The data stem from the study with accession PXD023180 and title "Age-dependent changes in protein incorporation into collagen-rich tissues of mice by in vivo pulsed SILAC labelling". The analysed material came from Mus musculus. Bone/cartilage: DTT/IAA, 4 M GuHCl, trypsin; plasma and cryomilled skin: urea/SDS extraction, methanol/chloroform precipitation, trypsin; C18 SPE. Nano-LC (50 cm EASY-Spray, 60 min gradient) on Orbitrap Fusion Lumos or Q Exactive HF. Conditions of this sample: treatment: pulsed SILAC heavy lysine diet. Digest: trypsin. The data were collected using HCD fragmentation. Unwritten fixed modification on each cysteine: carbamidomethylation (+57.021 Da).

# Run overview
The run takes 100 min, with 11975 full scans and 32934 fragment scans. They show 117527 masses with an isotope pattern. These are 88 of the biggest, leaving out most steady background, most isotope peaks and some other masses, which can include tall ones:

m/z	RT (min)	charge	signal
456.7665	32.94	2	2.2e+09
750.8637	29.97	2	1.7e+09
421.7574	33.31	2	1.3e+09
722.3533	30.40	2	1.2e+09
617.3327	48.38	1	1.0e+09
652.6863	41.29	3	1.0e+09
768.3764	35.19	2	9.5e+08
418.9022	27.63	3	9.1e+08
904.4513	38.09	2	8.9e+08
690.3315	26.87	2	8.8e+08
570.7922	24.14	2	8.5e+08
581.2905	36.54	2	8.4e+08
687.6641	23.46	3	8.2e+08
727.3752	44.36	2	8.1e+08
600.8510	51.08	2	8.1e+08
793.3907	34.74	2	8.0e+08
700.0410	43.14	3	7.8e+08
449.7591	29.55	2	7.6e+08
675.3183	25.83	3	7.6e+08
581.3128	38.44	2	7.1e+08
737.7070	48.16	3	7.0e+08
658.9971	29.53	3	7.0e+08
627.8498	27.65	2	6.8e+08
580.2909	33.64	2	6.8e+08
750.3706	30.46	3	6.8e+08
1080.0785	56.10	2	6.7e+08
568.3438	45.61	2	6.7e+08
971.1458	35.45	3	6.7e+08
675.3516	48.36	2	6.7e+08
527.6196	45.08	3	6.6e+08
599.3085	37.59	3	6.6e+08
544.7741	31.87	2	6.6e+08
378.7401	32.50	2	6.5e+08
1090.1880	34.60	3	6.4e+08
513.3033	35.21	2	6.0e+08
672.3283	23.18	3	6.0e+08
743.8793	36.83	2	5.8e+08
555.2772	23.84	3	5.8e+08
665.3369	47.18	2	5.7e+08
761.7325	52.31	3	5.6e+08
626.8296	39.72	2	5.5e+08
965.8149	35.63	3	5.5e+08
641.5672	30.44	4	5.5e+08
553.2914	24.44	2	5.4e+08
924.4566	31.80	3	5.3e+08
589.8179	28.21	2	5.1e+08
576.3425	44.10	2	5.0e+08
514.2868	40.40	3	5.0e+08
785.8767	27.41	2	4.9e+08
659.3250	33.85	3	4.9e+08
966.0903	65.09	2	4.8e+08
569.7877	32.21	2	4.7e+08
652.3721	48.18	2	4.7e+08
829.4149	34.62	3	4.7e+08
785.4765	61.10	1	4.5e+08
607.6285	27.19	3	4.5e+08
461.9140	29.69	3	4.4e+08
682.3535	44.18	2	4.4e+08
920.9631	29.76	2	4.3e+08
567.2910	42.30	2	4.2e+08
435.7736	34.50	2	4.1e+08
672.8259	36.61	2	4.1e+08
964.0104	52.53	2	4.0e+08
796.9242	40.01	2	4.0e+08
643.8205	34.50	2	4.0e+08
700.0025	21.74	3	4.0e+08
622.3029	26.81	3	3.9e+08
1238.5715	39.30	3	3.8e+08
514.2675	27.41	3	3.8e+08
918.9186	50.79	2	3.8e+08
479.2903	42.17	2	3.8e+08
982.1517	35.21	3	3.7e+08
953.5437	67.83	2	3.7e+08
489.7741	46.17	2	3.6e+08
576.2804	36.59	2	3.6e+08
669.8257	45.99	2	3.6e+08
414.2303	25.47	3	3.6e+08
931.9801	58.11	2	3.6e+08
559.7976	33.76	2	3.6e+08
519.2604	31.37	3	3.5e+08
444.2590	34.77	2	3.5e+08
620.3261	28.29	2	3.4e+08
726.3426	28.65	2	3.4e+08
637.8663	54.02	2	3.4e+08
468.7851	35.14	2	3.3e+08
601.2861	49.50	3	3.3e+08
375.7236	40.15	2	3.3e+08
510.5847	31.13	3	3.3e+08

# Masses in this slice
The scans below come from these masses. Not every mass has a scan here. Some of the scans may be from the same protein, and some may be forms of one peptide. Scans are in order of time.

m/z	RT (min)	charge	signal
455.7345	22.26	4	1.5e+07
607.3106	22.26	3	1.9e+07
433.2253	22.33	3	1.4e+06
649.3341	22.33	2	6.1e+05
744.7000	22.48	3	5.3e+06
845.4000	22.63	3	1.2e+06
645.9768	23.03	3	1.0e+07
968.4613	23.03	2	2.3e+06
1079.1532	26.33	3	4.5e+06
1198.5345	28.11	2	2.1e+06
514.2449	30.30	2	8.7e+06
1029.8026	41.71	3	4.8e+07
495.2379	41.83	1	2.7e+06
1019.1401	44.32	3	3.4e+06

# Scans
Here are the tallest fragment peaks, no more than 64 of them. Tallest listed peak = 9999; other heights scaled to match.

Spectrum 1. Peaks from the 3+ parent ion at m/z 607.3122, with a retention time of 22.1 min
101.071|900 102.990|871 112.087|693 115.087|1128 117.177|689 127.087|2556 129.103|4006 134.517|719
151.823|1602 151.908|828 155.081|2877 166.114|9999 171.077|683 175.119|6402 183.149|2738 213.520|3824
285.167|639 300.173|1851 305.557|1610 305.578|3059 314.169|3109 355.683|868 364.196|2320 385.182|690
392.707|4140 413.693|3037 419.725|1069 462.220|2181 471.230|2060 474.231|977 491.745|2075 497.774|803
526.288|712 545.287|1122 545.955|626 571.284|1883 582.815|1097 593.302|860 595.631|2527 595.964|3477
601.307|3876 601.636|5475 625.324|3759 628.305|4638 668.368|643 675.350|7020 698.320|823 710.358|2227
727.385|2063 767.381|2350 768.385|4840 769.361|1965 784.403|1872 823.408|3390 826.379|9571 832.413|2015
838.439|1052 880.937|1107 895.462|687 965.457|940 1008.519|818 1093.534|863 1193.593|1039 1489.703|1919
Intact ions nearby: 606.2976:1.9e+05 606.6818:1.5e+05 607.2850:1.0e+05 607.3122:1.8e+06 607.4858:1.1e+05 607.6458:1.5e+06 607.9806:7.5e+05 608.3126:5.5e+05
Rank 1: unknown

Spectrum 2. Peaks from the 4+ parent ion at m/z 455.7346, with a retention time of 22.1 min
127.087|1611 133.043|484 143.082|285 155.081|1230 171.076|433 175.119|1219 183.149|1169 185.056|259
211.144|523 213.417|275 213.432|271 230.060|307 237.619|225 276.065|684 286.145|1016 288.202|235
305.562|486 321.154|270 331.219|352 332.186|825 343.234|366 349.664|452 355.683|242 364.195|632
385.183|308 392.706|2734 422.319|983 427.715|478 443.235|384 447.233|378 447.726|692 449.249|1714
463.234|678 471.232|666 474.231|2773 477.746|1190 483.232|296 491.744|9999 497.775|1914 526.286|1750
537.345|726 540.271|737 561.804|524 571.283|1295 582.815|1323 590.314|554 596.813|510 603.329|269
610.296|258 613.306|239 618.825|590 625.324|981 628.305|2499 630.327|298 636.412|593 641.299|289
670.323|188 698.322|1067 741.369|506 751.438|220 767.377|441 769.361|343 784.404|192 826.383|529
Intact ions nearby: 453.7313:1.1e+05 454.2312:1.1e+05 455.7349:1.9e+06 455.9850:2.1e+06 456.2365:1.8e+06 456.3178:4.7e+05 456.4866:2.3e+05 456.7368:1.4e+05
Rank 1: RGARGEP[Oxidation]GGAGPIGPP[Oxidation]GER
ID confidence: very weak
Also possible: none in contention
Fragment annotation:
127.087	internal-GP-CO
143.082	internal-P[Oxidation]G-CO
155.081	internal-GP
171.076	internal-P[Oxidation]G
175.119	y1
183.149	internal-PI-CO
211.144	internal-PI
237.619	y4 2+
286.145	y5 2+
427.715	b9 2+
463.234	b10 2+
474.231	y4
483.232	b11-NH3 2+
491.744	b11 2+
540.271	b12 2+
571.283	y5
596.813	b13 2+
625.324	b14 2+
628.305	y6

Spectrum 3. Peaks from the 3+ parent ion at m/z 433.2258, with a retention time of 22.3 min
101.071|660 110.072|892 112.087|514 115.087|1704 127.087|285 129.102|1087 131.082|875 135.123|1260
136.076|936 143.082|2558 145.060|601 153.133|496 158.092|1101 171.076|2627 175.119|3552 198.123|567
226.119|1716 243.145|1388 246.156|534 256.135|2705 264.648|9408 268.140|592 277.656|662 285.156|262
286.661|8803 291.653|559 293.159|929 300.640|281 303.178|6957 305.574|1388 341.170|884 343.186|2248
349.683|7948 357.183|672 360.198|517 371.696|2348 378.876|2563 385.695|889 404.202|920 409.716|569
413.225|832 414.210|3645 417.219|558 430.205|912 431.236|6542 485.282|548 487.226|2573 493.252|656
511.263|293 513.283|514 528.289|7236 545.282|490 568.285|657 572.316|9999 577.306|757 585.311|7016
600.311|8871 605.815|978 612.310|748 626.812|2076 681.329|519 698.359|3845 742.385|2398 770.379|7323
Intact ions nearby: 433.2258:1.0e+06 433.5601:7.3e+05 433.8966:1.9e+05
Rank 1: SGERGLP[Oxidation]GPQGAR
ID confidence: strong
Also possible: none in contention
Fragment annotation:
101.071	immonium Q
112.087	immonium R-NH3
143.082	internal-P[Oxidation]G-CO
145.060	b2
158.092	y1-NH3
171.076	internal-P[Oxidation]G
175.119	y1
198.123	internal-PQ-CO
226.119	internal-PQ
246.156	y2
256.135	y5-NH3 2+
264.648	y5 2+
291.653	b6-H2O 2+
293.159	y6 2+
303.178	y3
341.170	y7-NH3 2+
349.683	y7 2+
357.183	b7 2+
385.695	b8 2+
413.225	y4-H2O
414.210	y4-NH3
430.205	b4
431.236	y4
487.226	b5
511.263	y5-NH3
528.289	y5
568.285	y6-NH3
572.316	a6
577.306	y11 2+
585.311	y6
600.311	b6
605.815	y12 2+
681.329	y7-NH3
698.359	y7
742.385	a8
770.379	b8

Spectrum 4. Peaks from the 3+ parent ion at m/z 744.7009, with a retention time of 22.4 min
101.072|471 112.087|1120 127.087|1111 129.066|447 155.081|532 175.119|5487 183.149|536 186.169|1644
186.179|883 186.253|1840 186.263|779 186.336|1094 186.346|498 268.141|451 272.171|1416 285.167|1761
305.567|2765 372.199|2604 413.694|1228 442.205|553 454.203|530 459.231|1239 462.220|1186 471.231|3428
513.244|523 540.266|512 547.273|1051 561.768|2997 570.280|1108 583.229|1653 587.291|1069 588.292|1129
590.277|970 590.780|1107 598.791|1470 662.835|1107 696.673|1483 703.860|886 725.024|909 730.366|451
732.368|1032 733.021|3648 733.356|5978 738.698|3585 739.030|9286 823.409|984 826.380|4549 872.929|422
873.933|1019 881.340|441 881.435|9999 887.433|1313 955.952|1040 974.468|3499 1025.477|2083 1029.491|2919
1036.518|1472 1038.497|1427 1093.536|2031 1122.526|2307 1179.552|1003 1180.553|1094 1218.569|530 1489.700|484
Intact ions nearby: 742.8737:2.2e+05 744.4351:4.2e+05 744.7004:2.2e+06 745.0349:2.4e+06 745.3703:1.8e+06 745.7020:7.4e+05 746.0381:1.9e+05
Rank 1: GARGEP[Oxidation]GGAGPIGPP[Oxidation]GERGAP[Oxidation]GNR
ID confidence: moderate
Also possible: none in contention
Fragment annotation:
101.072	a2
112.087	immonium R-NH3
127.087	internal-GP-CO
129.066	b2
155.081	internal-GP
175.119	y1
268.141	b3-NH3
285.167	b3
372.199	y7 2+
413.694	b10 2+
442.205	y4-NH3
454.203	b5-NH3
459.231	y4
462.220	b11 2+
471.231	b5
513.244	y5-NH3
547.273	b13 2+
561.768	y11-NH3 2+
570.280	y11 2+
587.291	y6
590.277	y12-NH3 2+
590.780	y12-NH3 2+ isotope
598.791	y12 2+
703.860	y14 2+
732.368	y15 2+
738.698	prec-H2O 3+
739.030	prec-NH3 3+
823.409	b18 2+
826.380	b10
872.929	y19-NH3 2+
881.435	y19 2+
887.433	b20 2+
974.468	y21 2+
1025.477	y10-NH3
1029.491	b23 2+
1036.518	b12
1093.536	b13
1122.526	y11-NH3
1179.552	y12-NH3
1180.553	y12-NH3 isotope
1489.700	b17

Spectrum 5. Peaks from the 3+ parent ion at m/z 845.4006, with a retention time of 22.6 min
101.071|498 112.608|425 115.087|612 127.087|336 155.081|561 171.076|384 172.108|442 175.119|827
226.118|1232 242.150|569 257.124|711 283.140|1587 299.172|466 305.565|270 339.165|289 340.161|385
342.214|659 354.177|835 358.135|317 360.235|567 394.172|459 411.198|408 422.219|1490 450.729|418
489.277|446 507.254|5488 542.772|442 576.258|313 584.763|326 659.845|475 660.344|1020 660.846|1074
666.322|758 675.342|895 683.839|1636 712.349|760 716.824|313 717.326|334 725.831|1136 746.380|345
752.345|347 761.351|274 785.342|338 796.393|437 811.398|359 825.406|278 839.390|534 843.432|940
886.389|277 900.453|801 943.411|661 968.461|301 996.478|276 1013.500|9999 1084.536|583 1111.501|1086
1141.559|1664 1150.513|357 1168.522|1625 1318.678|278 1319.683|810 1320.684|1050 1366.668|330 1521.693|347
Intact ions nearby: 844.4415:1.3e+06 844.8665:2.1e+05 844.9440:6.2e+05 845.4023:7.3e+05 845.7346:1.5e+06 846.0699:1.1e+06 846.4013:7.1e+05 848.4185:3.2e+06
Rank 1: GDQGP[Oxidation]KGETGPAGPQGAP[Oxidation]GPAGEEGKR
ID confidence: moderate
Also possible: none in contention
Fragment annotation:
101.071	immonium Q
127.087	internal-GP-CO
155.081	internal-GP
171.076	internal-GP[Oxidation]
172.108	y3-NH3 2+
175.119	y1
226.118	internal-PQ
242.150	internal-P[Oxidation]K
257.124	internal-QGA
283.140	internal-GPQ
299.172	internal-GP[Oxidation]K
339.165	internal-AP[Oxidation]GP
340.161	internal-GPQG
354.177	internal-AGPQ
358.135	b4
360.235	y3
422.219	y8 2+
450.729	y9 2+
489.277	y4
507.254	y10 2+
542.772	y11 2+
584.763	b13 2+
675.342	y6
683.839	y14 2+
712.349	y15 2+
716.824	b16-H2O 2+
717.326	b16-H2O 2+ isotope
725.831	b16 2+
746.380	y7
752.345	b17-H2O 2+
761.351	b17 2+
785.342	b8
796.393	y17 2+
839.390	prec-H2O 3+
843.432	y8
886.389	b9
900.453	y9
943.411	b10
968.461	y21 2+
996.478	y10-NH3
1013.500	y10
1084.536	y11
1111.501	b12
1141.559	y12
1150.513	b13-H2O
1168.522	b13
1366.668	y14
1521.693	b17

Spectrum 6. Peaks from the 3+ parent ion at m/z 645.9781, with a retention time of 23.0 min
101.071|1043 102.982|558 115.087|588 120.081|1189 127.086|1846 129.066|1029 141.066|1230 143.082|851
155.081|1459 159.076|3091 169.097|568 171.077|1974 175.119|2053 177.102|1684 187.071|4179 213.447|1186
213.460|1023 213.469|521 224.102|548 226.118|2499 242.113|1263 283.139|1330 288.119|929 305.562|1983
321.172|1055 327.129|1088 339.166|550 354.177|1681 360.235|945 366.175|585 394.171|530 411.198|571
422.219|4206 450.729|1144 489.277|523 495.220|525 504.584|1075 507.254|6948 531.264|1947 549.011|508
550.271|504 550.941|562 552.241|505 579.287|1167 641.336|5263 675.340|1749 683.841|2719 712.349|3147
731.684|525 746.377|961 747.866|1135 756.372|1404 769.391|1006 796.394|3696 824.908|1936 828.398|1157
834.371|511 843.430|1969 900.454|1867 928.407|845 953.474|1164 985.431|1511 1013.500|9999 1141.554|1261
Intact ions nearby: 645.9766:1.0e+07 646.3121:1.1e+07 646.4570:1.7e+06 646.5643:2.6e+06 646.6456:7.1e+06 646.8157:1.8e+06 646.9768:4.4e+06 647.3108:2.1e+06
Rank 1: GETGPAGPQGAP[Oxidation]GPAGEEGKR
ID confidence: strong
Also possible: none in contention
Fragment annotation:
101.071	immonium Q
127.086	internal-GP-CO
129.066	internal-AG
143.082	internal-P[Oxidation]G-CO
155.081	internal-GP
159.076	a2
169.097	internal-PA
171.077	internal-P[Oxidation]G
175.119	y1
187.071	b2
226.118	internal-PQ
242.113	internal-GAP[Oxidation]
283.139	internal-GPQ
288.119	b3
327.129	b4-H2O
339.166	internal-AP[Oxidation]GP
354.177	internal-AGPQ
360.235	y3
422.219	y8 2+
450.729	y9 2+
489.277	y4
495.220	b6-H2O
507.254	y10 2+
550.271	y18 3+
552.241	b7-H2O
675.340	y6
683.841	y14 2+
712.349	y15 2+
746.377	y7
747.866	y16 2+
796.394	y17 2+
824.908	y18 2+
834.371	b10-H2O
843.430	y8
900.454	y9
1013.500	y10
1141.554	y12

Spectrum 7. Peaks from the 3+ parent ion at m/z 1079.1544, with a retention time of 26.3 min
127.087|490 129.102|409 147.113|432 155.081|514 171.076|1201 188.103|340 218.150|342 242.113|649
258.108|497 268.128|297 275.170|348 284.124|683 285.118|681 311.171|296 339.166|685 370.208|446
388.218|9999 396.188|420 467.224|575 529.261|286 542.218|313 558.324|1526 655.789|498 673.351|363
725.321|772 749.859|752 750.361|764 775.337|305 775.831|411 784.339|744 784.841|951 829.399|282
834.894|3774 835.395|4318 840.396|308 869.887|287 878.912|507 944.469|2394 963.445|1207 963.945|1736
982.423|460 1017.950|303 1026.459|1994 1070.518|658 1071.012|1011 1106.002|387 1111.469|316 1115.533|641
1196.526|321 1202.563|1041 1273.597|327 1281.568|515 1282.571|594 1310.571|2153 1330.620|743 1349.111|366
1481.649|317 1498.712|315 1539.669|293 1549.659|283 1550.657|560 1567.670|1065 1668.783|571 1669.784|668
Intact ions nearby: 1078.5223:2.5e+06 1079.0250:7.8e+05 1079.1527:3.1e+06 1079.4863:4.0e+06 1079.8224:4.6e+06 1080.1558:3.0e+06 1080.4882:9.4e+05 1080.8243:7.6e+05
Rank 1: GPEGAQGSRGEP[Oxidation]GNP[Oxidation]GSP[Oxidation]GPAGASGNP[Oxidation]GTDGIP[Oxidation]GAK
ID confidence: moderate
Also possible: none in contention
Fragment annotation:
127.087	a2
129.102	y1-H2O
147.113	y1
155.081	b2
171.076	internal-P[Oxidation]G
218.150	y2
242.113	internal-P[Oxidation]GA
258.108	internal-EGA
268.128	internal-P[Oxidation]GP
275.170	y3
284.124	b3
285.118	internal-P[Oxidation]GN
339.166	internal-P[Oxidation]GPA
370.208	y4-H2O
388.218	y4
396.188	internal-P[Oxidation]GPAG
467.224	internal-P[Oxidation]GPAGA
542.218	internal-P[Oxidation]GNP[Oxidation]GS
558.324	y6
655.789	b14 2+
673.351	y7
749.859	y17 2+
750.361	y17 2+ isotope
775.337	b17-H2O 2+
775.831	b17-NH3 2+
784.339	b17 2+
784.841	b17 2+ isotope
834.894	y19 2+
835.395	y19 2+ isotope
840.396	b9
944.469	y10
963.445	y22 2+
963.945	y22 2+ isotope
1026.459	b11
1115.533	y12
1196.526	b13
1202.563	y13
1273.597	y14
1282.571	a14
1310.571	b14
1330.620	y15
1498.712	y17
1539.669	a17
1549.659	b17-H2O
1550.657	b17-NH3
1567.670	b17
1668.783	y19
1669.784	y19 isotope

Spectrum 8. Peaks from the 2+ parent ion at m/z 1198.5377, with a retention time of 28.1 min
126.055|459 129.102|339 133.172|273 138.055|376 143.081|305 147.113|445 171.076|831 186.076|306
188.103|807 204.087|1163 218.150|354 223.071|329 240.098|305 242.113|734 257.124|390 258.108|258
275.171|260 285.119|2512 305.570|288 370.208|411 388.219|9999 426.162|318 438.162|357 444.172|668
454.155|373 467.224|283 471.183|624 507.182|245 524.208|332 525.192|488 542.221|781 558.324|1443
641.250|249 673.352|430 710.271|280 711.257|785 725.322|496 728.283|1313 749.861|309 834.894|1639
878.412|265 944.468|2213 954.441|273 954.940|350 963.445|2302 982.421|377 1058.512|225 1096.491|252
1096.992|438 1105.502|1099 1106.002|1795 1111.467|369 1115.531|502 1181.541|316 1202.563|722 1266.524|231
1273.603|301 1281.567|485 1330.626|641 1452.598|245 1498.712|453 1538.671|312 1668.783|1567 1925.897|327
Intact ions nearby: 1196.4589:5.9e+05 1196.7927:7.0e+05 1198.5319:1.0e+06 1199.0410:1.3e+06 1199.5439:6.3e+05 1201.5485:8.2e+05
Rank 1: GEP[Oxidation]GNP[Oxidation]GSP[Oxidation]GPAGASGNP[Oxidation]GTDGIP[Oxidation]GAK
ID confidence: moderate
Also possible: none in contention
Fragment annotation:
129.102	y1-H2O
143.081	internal-P[Oxidation]G-CO
147.113	y1
171.076	internal-P[Oxidation]G
218.150	y2
240.098	internal-P[Oxidation]GS-H2O
242.113	internal-P[Oxidation]GA
258.108	internal-P[Oxidation]GS
275.171	y3
285.119	internal-P[Oxidation]GN
370.208	y4-H2O
388.219	y4
444.172	internal-P[Oxidation]GTDG
454.155	b5-NH3
467.224	internal-P[Oxidation]GPAGA
471.183	b5
542.221	internal-P[Oxidation]GNP[Oxidation]GS
558.324	y6
641.250	b7
673.352	y7
710.271	b8-H2O
711.257	b8-NH3
728.283	b8
749.861	y17 2+
834.894	y19 2+
878.412	y20 2+
944.468	y10
954.441	y22-H2O 2+
954.940	y22-NH3 2+
963.445	y22 2+
1058.512	y11
1096.491	y25-H2O 2+
1096.992	y25-NH3 2+
1105.502	y25 2+
1106.002	y25 2+ isotope
1115.531	y12
1202.563	y13
1273.603	y14
1330.626	y15
1452.598	b17
1498.712	y17
1668.783	y19
1925.897	y22

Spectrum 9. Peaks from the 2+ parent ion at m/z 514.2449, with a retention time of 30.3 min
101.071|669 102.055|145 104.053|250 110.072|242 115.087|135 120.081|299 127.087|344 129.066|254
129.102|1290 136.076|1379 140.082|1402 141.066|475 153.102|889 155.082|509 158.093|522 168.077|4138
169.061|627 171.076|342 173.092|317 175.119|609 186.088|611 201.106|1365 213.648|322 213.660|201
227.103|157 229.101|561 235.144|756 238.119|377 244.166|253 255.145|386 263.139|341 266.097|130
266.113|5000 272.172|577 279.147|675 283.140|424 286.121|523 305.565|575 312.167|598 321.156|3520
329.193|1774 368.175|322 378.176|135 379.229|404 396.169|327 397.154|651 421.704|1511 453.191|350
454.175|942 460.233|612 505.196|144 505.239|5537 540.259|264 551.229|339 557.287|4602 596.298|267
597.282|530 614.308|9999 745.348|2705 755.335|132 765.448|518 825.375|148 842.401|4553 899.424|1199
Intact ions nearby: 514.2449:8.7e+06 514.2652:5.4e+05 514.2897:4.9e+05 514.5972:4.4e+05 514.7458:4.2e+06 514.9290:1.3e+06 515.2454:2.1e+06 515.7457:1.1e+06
Rank 1: QGPMGPMGPR
ID confidence: very strong
Also possible: none in contention
Fragment annotation:
101.071	a1
104.053	immonium M
127.087	internal-GP-CO
155.082	internal-GP
158.093	a2
168.077	b2-H2O
169.061	b2-NH3
175.119	y1
186.088	b2
201.106	internal-PM-CO
229.101	internal-PM
255.145	a3
266.113	b3-NH3
272.172	y2
279.147	y5 2+
283.140	b3
286.121	internal-GPM
312.167	y3-NH3
329.193	y3
396.169	b4-H2O
397.154	b4-NH3
421.704	y8 2+
453.191	b5-H2O
454.175	b5-NH3
460.233	y4
505.239	prec-H2O 2+
540.259	y5-NH3
551.229	b6-NH3
557.287	y5
597.282	y6-NH3
614.308	y6
745.348	y7
825.375	y8-NH3
842.401	y8
899.424	y9

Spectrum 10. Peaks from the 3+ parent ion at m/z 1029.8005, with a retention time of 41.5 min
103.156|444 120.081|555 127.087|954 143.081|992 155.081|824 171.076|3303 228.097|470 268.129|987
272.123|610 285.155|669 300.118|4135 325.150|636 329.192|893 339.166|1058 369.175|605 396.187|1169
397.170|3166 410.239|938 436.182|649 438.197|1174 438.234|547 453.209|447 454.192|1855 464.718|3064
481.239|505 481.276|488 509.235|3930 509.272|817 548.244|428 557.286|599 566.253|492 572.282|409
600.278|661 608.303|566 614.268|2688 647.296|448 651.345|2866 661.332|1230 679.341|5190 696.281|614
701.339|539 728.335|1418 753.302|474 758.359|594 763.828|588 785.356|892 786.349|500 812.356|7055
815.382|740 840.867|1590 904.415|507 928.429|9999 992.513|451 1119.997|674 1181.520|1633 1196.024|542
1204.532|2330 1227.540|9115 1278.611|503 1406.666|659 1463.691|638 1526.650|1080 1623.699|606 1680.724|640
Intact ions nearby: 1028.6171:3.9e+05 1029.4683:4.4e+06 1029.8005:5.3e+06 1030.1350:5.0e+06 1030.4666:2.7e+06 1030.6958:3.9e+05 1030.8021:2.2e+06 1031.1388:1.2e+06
Rank 1: GP[Oxidation]PGP[Oxidation]AGAP[Oxidation]GPQGFQGNPGEP[Oxidation]GEP[Oxidation]GVSGPMGPR
ID confidence: very weak
Also possible: GPP[Oxidation]GP[Oxidation]AGAPGP[Oxidation]QGFQGNPGEP[Oxidation]GEP[Oxidation]GVSGPMGPR (very weak); GP[Oxidation]PGP[Oxidation]AGAPGPQGFQGNP[Oxidation]GEP[Oxidation]GEP[Oxidation]GVSGPMGPR (very weak)
The doubt is over which residue is modified.
Fragment annotation (first sequence):
120.081	immonium F
143.081	a2
171.076	b2
268.129	b3
325.150	b4
329.192	y3
438.197	b5
481.239	a6
509.235	b6
548.244	b7-H2O
557.286	y5
566.253	b7
701.339	y7
728.335	y15 2+
904.415	b11

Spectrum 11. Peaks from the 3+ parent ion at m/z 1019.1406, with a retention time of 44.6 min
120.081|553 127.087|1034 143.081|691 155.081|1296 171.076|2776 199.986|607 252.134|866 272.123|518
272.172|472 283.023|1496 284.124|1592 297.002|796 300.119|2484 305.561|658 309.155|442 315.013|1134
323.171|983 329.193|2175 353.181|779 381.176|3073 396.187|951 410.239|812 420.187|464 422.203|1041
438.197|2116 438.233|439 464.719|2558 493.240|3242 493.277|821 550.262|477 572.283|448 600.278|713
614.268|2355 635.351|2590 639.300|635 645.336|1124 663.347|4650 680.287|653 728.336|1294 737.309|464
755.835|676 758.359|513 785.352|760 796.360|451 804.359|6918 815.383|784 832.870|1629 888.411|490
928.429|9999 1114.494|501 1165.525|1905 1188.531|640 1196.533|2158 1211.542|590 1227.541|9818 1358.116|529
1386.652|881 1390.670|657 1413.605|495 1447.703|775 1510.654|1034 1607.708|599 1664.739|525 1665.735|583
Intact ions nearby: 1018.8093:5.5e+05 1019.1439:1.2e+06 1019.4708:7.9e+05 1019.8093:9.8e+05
Rank 1: not identified

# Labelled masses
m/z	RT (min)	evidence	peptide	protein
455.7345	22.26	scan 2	RGARGEP[Oxidation]GGAGPIGPP[Oxidation]GER (only a guess)	Col2a1, if the peptide is right
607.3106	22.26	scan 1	unlabelled	-
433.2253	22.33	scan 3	SGERGLP[Oxidation]GPQGAR	Col2a1
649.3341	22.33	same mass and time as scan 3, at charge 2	SGERGLP[Oxidation]GPQGAR	Col2a1
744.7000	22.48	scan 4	GARGEP[Oxidation]GGAGPIGPP[Oxidation]GERGAP[Oxidation]GNR (uncertain)	Col2a1, if the peptide is right
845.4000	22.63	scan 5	GDQGP[Oxidation]KGETGPAGPQGAP[Oxidation]GPAGEEGKR (uncertain)	Col2a1, if the peptide is right
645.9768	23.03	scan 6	GETGPAGPQGAP[Oxidation]GPAGEEGKR	Col2a1
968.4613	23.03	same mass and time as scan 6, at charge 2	GETGPAGPQGAP[Oxidation]GPAGEEGKR	Col2a1
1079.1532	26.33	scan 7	GPEGAQGSRGEP[Oxidation]GNP[Oxidation]GSP[Oxidation]GPAGASGNP[Oxidation]GTDGIP[Oxidation]GAK (uncertain)	Col2a1, if the peptide is right
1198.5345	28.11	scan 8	GEP[Oxidation]GNP[Oxidation]GSP[Oxidation]GPAGASGNP[Oxidation]GTDGIP[Oxidation]GAK (uncertain)	Col2a1, if the peptide is right
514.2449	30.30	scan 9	QGPMGPMGPR	Col2a1
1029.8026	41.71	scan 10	GP[Oxidation]PGP[Oxidation]AGAP[Oxidation]GPQGFQGNPGEP[Oxidation]GEP[Oxidation]GVSGPMGPR (only a guess)	Col2a1, if the peptide is right
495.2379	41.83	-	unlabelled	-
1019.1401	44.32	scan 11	unlabelled	-

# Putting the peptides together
- Scans 3, 6 and 9: 3 peptides of Collagen alpha-1(II) chain (Col2a1, P28481). These scans cover residues 200-209, 263-275 and 471-491 of its 1487 residues. Scans 2, 4, 5, 7, 8 and 10 may belong here too.